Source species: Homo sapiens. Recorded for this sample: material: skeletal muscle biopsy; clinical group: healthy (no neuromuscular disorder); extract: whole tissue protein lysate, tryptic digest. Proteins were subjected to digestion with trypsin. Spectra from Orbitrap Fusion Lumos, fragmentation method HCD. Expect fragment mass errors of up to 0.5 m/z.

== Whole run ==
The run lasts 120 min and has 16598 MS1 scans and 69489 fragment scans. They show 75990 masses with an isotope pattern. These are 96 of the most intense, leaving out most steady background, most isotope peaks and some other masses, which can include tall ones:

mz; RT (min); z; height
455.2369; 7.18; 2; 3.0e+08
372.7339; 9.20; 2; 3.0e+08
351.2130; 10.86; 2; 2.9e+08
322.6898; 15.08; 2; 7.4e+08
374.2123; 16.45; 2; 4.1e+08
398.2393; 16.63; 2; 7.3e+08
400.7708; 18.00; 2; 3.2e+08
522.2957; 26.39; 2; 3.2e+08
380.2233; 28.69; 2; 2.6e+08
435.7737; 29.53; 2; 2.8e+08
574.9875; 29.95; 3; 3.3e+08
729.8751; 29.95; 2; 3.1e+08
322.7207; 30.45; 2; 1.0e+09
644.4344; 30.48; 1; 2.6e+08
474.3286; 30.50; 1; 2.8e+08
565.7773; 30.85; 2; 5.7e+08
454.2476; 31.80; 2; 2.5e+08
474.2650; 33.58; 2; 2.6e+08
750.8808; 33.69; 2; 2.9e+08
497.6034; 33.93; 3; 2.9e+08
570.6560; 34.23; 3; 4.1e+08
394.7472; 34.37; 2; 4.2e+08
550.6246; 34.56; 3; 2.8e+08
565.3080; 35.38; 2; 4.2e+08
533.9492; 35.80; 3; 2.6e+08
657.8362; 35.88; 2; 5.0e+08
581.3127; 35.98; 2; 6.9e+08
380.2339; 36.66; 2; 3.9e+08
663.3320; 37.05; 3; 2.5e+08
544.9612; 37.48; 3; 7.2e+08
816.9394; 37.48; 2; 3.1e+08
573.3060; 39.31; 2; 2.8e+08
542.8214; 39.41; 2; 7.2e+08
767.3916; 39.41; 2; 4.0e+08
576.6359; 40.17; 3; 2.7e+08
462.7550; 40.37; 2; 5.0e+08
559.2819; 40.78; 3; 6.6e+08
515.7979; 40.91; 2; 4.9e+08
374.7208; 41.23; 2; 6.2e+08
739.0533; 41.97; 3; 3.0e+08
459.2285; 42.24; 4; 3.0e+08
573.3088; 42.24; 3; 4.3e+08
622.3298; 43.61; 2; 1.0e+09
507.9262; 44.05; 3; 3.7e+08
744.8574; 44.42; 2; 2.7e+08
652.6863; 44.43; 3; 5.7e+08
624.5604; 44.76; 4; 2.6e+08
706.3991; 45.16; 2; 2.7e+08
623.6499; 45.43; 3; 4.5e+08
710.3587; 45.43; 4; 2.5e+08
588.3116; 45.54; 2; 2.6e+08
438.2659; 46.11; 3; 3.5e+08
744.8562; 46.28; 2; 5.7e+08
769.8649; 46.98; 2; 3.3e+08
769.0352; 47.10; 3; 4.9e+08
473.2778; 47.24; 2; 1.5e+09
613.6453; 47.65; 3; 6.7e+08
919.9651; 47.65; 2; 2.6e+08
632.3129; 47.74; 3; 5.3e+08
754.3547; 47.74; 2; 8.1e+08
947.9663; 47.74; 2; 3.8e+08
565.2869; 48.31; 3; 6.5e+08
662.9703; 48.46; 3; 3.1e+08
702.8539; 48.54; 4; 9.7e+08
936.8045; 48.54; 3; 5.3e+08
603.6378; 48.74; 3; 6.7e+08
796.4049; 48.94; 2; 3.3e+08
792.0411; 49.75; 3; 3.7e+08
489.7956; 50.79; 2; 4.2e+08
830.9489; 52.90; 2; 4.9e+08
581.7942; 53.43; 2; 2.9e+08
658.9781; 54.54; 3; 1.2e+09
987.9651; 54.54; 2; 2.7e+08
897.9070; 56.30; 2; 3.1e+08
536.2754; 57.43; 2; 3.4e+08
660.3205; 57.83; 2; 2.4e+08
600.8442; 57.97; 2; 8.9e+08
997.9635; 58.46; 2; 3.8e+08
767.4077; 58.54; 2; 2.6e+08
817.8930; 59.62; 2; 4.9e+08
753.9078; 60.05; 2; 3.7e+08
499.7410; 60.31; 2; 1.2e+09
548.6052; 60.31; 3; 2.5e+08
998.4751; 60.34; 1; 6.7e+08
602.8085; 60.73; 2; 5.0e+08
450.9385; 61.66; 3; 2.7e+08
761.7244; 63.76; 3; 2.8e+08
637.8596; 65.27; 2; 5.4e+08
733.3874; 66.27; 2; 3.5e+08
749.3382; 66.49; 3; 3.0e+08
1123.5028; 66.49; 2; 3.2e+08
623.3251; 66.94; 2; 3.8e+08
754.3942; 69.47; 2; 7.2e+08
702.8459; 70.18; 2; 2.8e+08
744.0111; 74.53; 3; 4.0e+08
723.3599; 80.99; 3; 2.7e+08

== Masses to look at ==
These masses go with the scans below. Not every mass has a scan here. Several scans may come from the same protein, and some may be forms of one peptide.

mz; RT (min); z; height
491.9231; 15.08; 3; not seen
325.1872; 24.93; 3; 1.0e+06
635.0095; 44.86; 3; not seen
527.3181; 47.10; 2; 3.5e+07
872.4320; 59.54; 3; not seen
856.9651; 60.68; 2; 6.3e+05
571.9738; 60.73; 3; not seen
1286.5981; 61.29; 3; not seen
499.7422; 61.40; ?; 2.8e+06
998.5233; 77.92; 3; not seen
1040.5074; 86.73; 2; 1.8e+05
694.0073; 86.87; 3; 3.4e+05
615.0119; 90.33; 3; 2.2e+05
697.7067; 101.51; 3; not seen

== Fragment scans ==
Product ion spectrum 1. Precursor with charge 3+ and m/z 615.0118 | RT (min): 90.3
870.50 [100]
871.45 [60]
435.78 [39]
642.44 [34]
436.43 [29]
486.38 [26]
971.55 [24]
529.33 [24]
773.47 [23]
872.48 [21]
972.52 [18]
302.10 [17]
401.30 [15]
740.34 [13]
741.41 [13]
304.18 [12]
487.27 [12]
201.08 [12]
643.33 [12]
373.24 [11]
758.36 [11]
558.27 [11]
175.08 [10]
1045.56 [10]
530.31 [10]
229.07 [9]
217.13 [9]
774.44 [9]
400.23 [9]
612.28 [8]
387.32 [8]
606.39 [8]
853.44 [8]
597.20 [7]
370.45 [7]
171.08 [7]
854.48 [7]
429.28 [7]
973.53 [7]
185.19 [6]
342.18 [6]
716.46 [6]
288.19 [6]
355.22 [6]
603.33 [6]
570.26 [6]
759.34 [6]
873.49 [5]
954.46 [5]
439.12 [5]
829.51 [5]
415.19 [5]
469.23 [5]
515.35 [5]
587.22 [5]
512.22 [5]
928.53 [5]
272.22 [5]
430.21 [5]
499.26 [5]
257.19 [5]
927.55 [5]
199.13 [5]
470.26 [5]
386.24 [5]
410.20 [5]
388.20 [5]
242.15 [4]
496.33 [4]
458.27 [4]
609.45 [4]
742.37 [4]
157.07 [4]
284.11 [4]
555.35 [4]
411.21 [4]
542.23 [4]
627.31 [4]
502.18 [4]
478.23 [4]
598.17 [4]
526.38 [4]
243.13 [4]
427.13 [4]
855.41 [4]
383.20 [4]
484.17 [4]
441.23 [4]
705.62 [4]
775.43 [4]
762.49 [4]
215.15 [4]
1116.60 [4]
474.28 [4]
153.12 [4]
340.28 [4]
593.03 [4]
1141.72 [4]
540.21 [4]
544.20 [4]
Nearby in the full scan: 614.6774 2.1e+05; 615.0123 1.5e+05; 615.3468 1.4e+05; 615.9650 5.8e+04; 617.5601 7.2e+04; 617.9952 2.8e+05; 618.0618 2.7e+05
Best match: unidentified

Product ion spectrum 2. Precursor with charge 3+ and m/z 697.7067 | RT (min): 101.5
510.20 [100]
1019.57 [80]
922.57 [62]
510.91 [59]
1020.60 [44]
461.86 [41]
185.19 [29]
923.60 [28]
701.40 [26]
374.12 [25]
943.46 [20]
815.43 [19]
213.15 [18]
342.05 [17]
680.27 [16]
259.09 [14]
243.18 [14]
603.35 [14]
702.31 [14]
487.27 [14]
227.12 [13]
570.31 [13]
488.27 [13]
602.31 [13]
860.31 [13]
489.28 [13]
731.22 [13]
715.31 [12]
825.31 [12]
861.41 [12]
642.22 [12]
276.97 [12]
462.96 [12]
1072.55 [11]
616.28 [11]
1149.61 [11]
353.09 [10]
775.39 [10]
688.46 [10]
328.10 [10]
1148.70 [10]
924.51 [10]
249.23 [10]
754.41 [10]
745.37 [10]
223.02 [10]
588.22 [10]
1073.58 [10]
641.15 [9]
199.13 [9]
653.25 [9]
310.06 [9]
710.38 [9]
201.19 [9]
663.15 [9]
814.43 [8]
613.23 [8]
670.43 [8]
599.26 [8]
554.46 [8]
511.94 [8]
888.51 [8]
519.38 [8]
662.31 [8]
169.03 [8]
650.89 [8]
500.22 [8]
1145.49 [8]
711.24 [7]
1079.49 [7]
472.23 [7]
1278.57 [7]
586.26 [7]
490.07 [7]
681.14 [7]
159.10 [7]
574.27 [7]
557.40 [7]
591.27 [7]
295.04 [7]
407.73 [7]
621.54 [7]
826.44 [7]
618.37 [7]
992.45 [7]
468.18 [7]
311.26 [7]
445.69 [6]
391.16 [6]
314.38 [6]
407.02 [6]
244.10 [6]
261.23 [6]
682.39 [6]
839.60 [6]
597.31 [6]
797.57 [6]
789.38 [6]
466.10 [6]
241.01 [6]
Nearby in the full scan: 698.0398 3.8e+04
Best match: VIDPEFLEEPPALAFLYK
Reliability: very strong
Lower-ranked matches: none in contention
From: Cardiomyopathy-associated protein 5 (CMYA5, Q8N3K9)
Annotation: 570.31 (y4); 754.41 (y6); 922.57 (y8); 461.86 (y8^2); 1019.57 (y9); 510.20 (y9^2); 1148.70 (y10); 213.15 (b2); 328.10 (b3); 701.40 (b6); 814.43 (b7); 943.46 (b8); 1072.55 (b9); 185.19 (a2); 702.31 (b6 13C); 923.60 (y8 13C); 1020.60 (y9 13C); 1073.58 (b9 13C)

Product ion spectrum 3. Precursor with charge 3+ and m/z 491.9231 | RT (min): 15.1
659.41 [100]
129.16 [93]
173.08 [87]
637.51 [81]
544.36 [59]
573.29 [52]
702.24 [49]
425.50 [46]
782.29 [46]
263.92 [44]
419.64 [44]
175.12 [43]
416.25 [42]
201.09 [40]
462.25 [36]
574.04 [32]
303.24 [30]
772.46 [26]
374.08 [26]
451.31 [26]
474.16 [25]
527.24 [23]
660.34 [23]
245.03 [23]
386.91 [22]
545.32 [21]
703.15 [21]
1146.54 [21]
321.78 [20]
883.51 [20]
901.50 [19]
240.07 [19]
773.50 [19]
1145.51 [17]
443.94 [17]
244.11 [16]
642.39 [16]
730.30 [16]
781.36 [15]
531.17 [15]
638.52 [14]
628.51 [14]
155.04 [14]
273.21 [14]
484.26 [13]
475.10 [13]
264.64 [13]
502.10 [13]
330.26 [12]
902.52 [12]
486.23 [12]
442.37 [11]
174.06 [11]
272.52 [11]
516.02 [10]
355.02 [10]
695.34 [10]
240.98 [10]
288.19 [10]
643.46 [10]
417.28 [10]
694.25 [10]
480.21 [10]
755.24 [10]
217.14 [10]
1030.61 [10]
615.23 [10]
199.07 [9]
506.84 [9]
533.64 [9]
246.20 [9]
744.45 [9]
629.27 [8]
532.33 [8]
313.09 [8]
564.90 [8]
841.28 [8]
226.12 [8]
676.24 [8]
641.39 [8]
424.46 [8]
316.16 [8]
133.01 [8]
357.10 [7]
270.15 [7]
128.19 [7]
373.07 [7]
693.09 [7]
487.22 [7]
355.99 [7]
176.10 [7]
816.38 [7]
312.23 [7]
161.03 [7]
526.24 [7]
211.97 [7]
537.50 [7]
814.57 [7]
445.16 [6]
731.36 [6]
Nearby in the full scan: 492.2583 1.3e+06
Best match: KEMPRSELTPER isolated at M+1
Reliability: very strong
Lower-ranked matches: none in contention
From: Cardiomyopathy-associated protein 5 (CMYA5, Q8N3K9)
Annotation: 175.12 (y1); 201.09 (y3^2); 502.10 (y4); 615.23 (y5); 744.45 (y6); 373.07 (y6^2); 416.25 (y7^2); 642.39 (b5); 321.78 (b5^2); 484.26 (y4-H2O); 240.07 (b2-H2O); 244.11 (b6^3 or b4^2); 486.23 (b4 or b8^2)

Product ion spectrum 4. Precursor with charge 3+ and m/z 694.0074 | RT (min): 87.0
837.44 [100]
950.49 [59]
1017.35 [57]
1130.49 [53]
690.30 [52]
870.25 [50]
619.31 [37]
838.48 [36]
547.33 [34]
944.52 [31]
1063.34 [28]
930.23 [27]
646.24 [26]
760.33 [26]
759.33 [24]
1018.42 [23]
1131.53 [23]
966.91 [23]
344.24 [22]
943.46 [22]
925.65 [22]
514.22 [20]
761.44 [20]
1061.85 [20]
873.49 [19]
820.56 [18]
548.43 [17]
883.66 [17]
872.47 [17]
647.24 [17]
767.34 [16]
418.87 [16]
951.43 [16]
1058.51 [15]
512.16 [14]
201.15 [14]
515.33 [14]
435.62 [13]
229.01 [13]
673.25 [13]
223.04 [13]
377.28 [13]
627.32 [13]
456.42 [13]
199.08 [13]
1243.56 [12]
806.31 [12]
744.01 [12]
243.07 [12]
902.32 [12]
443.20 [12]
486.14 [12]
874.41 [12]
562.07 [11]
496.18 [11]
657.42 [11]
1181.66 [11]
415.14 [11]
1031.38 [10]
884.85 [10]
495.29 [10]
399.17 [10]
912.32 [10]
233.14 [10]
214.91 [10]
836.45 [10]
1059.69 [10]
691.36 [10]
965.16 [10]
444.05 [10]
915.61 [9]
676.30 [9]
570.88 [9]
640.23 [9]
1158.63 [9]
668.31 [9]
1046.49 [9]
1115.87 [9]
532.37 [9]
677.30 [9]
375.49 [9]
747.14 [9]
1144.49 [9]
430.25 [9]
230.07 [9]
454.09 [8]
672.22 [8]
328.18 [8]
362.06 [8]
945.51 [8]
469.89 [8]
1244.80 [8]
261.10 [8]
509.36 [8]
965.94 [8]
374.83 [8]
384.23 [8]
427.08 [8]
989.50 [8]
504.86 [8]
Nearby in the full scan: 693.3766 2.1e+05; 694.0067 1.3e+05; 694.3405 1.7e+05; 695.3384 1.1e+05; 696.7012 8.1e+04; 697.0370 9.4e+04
Best match: VPEDPTQCFLLFANQTEK
Reliability: very strong
Lower-ranked matches: none in contention
From: NADH-cytochrome b5 reductase 1 (CYB5R1, Q9UHQ9)
Annotation: 377.28 (y3); 619.31 (y5); 690.30 (y6); 837.44 (y7); 950.49 (y8); 532.37 (y9^2); 657.42 (y11^2); 820.56 (y14^2); 767.34 (b7); 870.25 (b8); 1017.35 (b9); 509.36 (b9^2); 1130.49 (b10); 1243.56 (b11); 673.25 (y6-NH3); 989.50 (a9); 691.36 (y6 13C); 838.48 (y7 13C); 951.43 (y8 13C); 1018.42 (b9 13C); 1131.53 (b10 13C)

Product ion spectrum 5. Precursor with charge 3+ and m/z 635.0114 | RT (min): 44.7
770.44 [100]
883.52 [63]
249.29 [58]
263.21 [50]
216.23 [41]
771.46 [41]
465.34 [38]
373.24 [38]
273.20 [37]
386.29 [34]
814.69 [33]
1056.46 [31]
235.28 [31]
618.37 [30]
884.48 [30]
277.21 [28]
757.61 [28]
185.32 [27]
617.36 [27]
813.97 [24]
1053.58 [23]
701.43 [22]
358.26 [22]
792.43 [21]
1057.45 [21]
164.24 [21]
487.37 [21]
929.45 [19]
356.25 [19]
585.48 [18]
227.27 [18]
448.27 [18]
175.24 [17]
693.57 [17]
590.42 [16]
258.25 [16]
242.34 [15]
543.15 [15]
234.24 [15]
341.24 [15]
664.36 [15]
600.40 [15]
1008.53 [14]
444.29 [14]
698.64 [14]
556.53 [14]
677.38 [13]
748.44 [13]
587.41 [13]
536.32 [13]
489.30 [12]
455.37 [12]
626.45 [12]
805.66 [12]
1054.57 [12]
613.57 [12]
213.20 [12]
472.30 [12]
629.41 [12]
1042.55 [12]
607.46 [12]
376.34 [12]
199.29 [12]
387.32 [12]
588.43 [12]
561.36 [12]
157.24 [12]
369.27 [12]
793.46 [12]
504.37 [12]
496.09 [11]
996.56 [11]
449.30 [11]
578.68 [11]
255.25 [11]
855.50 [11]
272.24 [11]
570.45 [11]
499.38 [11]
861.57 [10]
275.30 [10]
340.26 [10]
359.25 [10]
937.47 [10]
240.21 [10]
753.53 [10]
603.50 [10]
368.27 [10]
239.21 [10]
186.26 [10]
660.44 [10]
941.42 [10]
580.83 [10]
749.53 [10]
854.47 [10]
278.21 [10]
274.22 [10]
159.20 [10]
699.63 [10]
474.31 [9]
Best match: YILKDDILHDTSLTQK
Reliability: very strong
Lower-ranked matches: none in contention
From: Cardiomyopathy-associated protein 5 (CMYA5, Q8N3K9)
Annotation: 275.30 (y2); 376.34 (y3); 489.30 (y4); 677.38 (y6); 792.43 (y7); 929.45 (y8); 465.34 (y8^2); 1042.55 (y9); 386.29 (y10^3); 693.57 (y12^2); 757.61 (y13^2); 813.97 (y14^2); 277.21 (b2); 748.44 (b6); 556.53 (b9^2); 664.36 (b11^2); 249.29 (a2); 861.57 (b7 or y15-H2O^2); 793.46 (y7 13C)

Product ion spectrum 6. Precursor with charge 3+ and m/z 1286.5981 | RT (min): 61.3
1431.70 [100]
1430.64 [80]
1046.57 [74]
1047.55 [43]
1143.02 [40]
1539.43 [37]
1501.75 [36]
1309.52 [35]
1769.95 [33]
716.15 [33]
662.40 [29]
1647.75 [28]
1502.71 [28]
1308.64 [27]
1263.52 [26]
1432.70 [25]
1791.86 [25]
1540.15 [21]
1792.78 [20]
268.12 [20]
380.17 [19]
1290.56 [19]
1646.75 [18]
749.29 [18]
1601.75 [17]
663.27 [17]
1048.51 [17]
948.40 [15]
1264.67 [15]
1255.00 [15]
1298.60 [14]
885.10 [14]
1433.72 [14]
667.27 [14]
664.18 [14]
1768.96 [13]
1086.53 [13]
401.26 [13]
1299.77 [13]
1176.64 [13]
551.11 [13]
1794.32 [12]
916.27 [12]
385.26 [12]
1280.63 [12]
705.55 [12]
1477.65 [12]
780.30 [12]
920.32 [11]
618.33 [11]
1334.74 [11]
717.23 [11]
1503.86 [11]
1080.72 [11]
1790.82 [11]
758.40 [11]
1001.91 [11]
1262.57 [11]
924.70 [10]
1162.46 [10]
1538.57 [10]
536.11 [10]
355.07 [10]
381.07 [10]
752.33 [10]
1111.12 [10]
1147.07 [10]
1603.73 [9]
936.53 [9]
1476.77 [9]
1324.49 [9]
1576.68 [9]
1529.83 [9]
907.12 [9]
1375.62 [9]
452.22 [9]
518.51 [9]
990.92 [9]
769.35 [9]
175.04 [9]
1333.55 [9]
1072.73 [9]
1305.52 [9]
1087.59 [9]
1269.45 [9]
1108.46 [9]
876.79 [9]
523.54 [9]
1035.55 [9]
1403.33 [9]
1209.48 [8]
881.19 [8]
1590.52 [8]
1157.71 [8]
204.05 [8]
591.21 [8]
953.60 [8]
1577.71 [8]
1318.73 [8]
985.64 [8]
Best match: GVSEYMIPSEEKEDTGSFTPAVAPASEPSLSPSTTEK isolated at M+2
Reliability: strong
Lower-ranked matches: none in contention
From: Cardiomyopathy-associated protein 5 (CMYA5, Q8N3K9)
Annotation: 662.40 (y6); 749.29 (y7); 1046.57 (y10); 1262.57 (y12); 1430.64 (y14); 716.15 (y14^2); 1501.75 (y15); 1768.96 (y18); 885.10 (y18^2); 536.11 (b5); 667.27 (b6); 780.30 (b7); 920.32 (b17^2); 1646.75 (b32^2); 1790.82 (b35^2); 1576.68 (b14-H2O); 1035.55 (b19-H2O^2); 1333.55 (y13 or b12-NH3); 1047.55 (y10 13C); 1502.71 (y15 13C); 1577.71 (b14-H2O 13C)

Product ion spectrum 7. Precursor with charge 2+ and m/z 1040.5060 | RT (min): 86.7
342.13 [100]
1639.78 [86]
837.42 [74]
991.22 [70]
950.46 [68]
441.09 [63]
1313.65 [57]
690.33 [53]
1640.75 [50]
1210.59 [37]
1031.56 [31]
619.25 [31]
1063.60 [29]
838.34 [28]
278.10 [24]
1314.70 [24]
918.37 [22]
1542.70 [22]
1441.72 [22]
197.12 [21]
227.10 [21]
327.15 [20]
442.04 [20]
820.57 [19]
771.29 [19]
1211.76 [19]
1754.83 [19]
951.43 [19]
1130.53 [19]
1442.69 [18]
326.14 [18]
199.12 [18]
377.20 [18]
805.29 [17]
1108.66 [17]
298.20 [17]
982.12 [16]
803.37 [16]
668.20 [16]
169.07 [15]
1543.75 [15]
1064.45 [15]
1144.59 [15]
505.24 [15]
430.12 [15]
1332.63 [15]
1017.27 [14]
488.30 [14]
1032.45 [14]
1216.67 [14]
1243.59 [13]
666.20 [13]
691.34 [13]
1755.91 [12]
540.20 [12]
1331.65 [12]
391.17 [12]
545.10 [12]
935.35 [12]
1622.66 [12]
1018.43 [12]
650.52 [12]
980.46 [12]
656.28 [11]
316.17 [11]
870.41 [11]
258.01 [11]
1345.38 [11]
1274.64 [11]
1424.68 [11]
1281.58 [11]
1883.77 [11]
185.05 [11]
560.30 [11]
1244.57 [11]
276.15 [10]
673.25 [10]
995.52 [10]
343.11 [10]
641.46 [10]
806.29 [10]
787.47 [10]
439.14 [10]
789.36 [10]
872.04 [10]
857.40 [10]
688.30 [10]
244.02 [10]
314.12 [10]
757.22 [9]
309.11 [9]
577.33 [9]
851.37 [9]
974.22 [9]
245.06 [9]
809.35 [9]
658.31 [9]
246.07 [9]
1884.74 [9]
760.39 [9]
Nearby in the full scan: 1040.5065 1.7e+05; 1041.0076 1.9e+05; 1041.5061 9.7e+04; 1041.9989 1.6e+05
Same neutral mass as scan 4, in a different charge state and at about the same time. Recurring here: scan 4's b10, b11, y3, y5, y6, y7, y8 and y14^2.
Best match: VPEDPTQCFLLFANQTEK
Reliability: very strong
Lower-ranked matches: none in contention
From: NADH-cytochrome b5 reductase 1 (CYB5R1, Q9UHQ9)
Annotation: 276.15 (y2); 377.20 (y3); 505.24 (y4); 619.25 (y5); 690.33 (y6); 837.42 (y7); 950.46 (y8); 1063.60 (y9); 1210.59 (y10); 1313.65 (y11); 1441.72 (y12); 1542.70 (y13); 1639.78 (y14); 820.57 (y14^2); 1754.83 (y15); 1883.77 (y16); 991.22 (y17^2); 197.12 (b2); 326.14 (b3); 441.09 (b4); 870.41 (b8); 1017.27 (b9); 1130.53 (b10); 1243.59 (b11); 673.25 (y6-NH3); 1424.68 (y12-NH3); 169.07 (a2); 298.20 (a3); 1031.56 (p-H2O^2); 442.04 (b4 13C); 691.34 (y6 13C); 838.34 (y7 13C); 951.43 (y8 13C); 1064.45 (y9 13C); 1211.76 (y10 13C); 1244.57 (b11 13C); 1314.70 (y11 13C); 1442.69 (y12 13C); 1543.75 (y13 13C); 1640.75 (y14 13C); 1755.91 (y15 13C); 1884.74 (y16 13C)

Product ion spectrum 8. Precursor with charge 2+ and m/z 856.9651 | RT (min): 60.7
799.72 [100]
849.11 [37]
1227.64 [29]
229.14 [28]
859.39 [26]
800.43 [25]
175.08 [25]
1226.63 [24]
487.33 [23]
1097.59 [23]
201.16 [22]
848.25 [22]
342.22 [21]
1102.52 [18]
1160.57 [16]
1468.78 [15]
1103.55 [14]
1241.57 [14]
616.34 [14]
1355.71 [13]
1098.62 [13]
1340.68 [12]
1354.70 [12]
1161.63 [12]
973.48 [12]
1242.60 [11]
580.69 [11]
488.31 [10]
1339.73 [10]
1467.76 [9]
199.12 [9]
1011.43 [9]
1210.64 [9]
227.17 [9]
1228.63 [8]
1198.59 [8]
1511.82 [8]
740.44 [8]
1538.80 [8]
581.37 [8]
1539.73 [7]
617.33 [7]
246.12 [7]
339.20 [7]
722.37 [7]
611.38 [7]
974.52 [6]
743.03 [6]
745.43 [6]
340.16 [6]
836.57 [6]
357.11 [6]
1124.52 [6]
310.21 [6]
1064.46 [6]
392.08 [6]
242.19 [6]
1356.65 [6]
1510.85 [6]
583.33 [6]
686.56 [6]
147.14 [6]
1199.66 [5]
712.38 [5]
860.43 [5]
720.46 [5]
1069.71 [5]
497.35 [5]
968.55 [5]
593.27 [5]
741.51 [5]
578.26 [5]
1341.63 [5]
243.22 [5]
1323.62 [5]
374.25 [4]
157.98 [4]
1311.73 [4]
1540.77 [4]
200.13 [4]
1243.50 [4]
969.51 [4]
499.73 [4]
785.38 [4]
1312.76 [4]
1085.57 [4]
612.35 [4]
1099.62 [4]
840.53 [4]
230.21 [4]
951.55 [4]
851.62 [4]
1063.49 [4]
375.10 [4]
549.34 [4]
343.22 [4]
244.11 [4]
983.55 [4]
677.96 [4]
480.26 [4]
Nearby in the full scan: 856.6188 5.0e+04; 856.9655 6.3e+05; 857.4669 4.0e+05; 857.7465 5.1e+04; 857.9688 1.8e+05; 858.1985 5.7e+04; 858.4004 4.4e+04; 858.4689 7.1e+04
Best match: DIILREDLEELQAR
Reliability: very strong
Lower-ranked matches: none in contention
From: NADH-cytochrome b5 reductase 1 (CYB5R1, Q9UHQ9)
Annotation: 175.08 (y1); 246.12 (y2); 374.25 (y3); 487.33 (y4); 616.34 (y5); 745.43 (y6); 973.48 (y8); 1102.52 (y9); 686.56 (y11^2); 743.03 (y12^2); 799.72 (y13^2); 229.14 (b2); 342.22 (b3); 611.38 (b5); 740.44 (b6); 968.55 (b8); 1097.59 (b9); 1226.63 (b10); 1339.73 (b11); 1467.76 (b12); 1538.80 (b13); 357.11 (y3-NH3); 840.53 (y7-H2O); 1085.57 (y9-NH3); 1241.57 (y10-NH3); 1354.70 (y11-NH3); 722.37 (b6-H2O); 951.55 (b8-NH3); 201.16 (a2); 583.33 (a5); 712.38 (a6); 1198.59 (a10); 1311.73 (a11); 1510.85 (a13); 848.25 (p-H2O^2); 488.31 (y4 13C); 617.33 (y5 13C); 741.51 (b6 13C); 974.52 (y8 13C); 1098.62 (b9 13C); 1103.55 (y9 13C); 1242.60 (y10-NH3 13C); 1539.73 (b13 13C)

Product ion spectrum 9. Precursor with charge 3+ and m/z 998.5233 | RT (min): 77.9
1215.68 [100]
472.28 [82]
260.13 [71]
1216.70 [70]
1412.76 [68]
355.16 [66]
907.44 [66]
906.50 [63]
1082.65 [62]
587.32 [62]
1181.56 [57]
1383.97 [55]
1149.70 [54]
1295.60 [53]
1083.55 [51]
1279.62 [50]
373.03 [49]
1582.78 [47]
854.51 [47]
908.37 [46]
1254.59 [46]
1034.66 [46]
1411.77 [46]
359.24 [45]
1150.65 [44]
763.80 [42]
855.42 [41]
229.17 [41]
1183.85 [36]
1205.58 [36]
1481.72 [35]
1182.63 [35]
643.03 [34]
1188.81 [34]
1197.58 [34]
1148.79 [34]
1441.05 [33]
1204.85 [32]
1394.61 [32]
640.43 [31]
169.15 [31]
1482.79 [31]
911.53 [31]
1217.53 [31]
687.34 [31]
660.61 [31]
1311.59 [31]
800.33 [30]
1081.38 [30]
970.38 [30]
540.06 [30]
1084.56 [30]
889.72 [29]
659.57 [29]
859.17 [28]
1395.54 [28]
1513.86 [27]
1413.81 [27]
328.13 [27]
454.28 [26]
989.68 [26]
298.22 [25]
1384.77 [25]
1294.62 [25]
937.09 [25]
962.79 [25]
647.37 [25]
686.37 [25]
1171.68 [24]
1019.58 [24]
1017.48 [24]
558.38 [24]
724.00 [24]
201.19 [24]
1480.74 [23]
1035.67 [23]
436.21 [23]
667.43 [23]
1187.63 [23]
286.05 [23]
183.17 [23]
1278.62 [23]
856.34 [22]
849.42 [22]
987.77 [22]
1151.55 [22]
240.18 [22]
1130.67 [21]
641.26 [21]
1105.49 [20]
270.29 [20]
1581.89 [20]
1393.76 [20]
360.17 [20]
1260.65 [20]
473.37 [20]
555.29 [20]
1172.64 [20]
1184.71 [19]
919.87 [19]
Best match: IDGSLVIRPYTPVTSDEDQGYVDLVIK isolated at M+1
Reliability: moderate
Lower-ranked matches: IDGSLVIRPYTPVTSDEDQ[+0.9840]GYVDLVIK (very weak)
From: NADH-cytochrome b5 reductase 1 (CYB5R1, Q9UHQ9)
Annotation for the leading candidate: 260.13 (y2); 359.24 (y3); 472.28 (y4); 587.32 (y5); 686.37 (y6); 849.42 (y7); 906.50 (y8); 1034.66 (y9); 1149.70 (y10); 1278.62 (y11); 1480.74 (y13); 889.72 (y16^2); 1204.85 (y21^2); 1254.59 (y22^2); 229.17 (b2); 286.05 (b3); 373.03 (b4); 854.51 (b8); 1215.68 (b11); 1411.77 (b13); 800.33 (b15^2); 1017.48 (y9-NH3); 1260.65 (y11-H2O); 355.16 (b4-H2O); 1294.62 (b12-H2O); 201.19 (a2); 1187.63 (a11); 1393.76 (y12 or b13-H2O); 473.37 (y4 13C); 1035.67 (y9 13C); 1150.65 (y10 13C); 1216.70 (b11 13C)

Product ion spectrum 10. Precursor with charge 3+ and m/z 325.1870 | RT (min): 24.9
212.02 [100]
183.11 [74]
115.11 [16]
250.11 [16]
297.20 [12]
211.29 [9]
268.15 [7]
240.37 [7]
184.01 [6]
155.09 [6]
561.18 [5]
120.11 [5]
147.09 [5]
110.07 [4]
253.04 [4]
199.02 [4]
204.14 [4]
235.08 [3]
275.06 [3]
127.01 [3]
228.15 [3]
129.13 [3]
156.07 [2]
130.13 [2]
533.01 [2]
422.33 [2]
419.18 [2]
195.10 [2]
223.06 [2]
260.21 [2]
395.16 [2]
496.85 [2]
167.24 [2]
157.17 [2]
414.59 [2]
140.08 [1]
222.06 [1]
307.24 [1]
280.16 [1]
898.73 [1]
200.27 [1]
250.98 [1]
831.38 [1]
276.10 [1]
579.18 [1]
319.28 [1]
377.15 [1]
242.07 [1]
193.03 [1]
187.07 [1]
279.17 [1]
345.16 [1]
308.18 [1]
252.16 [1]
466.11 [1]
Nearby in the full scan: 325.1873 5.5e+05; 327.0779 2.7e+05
Best match: GHVKEIYK
Reliability: strong
Lower-ranked matches: none in contention
From: Adenosine deaminase domain-containing protein 2 (ADAD2, Q8NCV1)
Annotation: 147.09 (y1); 212.02 (b4^2); 129.13 (y1-H2O); 110.07 (H immonium)

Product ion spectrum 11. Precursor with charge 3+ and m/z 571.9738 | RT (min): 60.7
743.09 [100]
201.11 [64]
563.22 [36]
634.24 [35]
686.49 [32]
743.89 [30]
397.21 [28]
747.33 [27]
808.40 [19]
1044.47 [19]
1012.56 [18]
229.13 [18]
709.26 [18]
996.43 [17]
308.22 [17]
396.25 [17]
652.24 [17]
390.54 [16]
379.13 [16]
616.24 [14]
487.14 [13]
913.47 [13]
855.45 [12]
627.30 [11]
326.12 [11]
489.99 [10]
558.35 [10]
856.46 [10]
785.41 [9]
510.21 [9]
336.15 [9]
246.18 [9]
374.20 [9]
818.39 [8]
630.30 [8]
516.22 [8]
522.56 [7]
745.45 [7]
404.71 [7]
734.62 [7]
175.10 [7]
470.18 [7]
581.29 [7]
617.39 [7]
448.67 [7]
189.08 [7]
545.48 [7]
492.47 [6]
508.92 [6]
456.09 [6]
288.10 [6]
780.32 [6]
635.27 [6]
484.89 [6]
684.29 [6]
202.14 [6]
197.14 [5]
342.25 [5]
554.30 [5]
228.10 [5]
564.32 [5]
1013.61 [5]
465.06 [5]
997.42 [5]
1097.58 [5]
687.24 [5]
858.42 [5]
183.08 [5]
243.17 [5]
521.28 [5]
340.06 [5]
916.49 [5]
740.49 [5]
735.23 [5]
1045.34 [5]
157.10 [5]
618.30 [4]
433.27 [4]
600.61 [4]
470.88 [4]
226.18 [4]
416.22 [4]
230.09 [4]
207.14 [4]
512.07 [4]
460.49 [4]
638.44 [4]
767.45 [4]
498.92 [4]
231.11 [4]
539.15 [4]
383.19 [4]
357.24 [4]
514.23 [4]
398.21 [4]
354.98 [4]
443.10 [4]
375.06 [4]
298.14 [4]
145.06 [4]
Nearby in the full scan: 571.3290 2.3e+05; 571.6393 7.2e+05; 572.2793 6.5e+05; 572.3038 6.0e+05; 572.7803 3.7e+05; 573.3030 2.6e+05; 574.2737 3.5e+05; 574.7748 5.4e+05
Best match: DIILREDLEELQAR isolated at M+1
Reliability: strong
Lower-ranked matches: none in contention
From: NADH-cytochrome b5 reductase 1 (CYB5R1, Q9UHQ9)
Annotation: 175.10 (y1); 246.18 (y2); 374.20 (y3); 616.24 (y5); 745.45 (y6); 858.42 (y7); 630.30 (y10^2); 686.49 (y11^2); 743.09 (y12^2); 229.13 (b2); 342.25 (b3); 740.49 (b6); 855.45 (b7); 1097.58 (b9); 201.11 (a2); 487.14 (y4 or y8^2); 617.39 (y5 13C)

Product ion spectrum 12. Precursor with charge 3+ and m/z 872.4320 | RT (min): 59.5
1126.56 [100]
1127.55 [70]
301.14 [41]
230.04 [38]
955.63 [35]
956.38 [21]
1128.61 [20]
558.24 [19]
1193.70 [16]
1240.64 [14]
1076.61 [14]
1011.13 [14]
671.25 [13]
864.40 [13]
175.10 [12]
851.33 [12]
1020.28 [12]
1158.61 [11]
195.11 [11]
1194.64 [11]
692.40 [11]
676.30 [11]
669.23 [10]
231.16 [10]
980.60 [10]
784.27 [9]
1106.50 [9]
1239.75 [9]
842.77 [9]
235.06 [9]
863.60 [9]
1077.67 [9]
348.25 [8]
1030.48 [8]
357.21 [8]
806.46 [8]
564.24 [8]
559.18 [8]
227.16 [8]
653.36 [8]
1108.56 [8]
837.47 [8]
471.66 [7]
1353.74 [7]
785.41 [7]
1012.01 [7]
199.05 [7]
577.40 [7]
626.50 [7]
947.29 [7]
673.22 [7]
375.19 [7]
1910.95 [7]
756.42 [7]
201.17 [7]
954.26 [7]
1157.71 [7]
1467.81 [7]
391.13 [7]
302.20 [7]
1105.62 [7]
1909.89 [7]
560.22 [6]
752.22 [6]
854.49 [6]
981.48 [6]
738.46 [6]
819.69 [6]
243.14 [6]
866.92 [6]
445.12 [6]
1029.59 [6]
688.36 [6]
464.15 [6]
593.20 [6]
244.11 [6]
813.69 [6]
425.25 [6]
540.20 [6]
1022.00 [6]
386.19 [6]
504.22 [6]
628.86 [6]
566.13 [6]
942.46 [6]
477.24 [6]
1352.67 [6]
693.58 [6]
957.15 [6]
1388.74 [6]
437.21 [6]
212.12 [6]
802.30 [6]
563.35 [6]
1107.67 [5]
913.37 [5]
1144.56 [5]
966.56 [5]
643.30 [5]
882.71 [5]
Best match: TQAYLEPESEDLIPSHLTSEVEK
Reliability: very strong
Lower-ranked matches: none in contention
From: Cardiomyopathy-associated protein 5 (CMYA5, Q8N3K9)
Annotation: 375.19 (y3); 504.22 (y4); 692.40 (y6); 942.46 (y8); 1029.59 (y9); 1126.56 (y10); 564.24 (y10^2); 1239.75 (y11); 1352.67 (y12); 1467.81 (y13); 842.77 (y15^2); 1909.89 (y17); 955.63 (y17^2); 1020.28 (y18^2); 1076.61 (y19^2); 1193.70 (y21^2); 230.04 (b2); 301.14 (b3); 464.15 (b4); 577.40 (b5); 837.47 (b15^2); 357.21 (y3-H2O); 1108.56 (y10-H2O); 1011.13 (y18-H2O^2); 212.12 (b2-H2O); 688.36 (b6-H2O); 693.58 (y6 13C); 1127.55 (y10 13C); 1910.95 (y17 13C)

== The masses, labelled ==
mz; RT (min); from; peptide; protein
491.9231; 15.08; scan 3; KEMPRSELTPER isolated at M+1; CMYA5
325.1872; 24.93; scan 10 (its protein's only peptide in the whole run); GHVKEIYK; ADAD2 (rests on one peptide)
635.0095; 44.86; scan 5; YILKDDILHDTSLTQK; CMYA5
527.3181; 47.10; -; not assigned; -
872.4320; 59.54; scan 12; TQAYLEPESEDLIPSHLTSEVEK; CMYA5
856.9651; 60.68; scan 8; DIILREDLEELQAR; CYB5R1
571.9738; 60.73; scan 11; DIILREDLEELQAR isolated at M+1; CYB5R1
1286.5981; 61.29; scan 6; GVSEYMIPSEEKEDTGSFTPAVAPASEPSLSPSTTEK isolated at M+2; CMYA5
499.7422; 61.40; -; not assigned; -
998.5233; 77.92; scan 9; IDGSLVIRPYTPVTSDEDQGYVDLVIK isolated at M+1 (modification uncertain); CYB5R1
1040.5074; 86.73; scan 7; VPEDPTQCFLLFANQTEK; CYB5R1
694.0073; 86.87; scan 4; VPEDPTQCFLLFANQTEK; CYB5R1
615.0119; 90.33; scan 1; not assigned; -
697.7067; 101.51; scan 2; VIDPEFLEEPPALAFLYK; CMYA5

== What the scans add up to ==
- Scans 2, 3, 5, 6 and 12: 5 peptides of Cardiomyopathy-associated protein 5 (CMYA5, Q8N3K9). These scans cover residues 725-761, 1115-1137, 2834-2845, 3177-3194 and 3241-3256 of its 4069 residues.
- Scans 4, 7, 8, 9 and 11: 3 peptides of NADH-cytochrome b5 reductase 1 (CYB5R1, Q9UHQ9). These scans cover residues 89-115 and 201-232 of its 305 residues.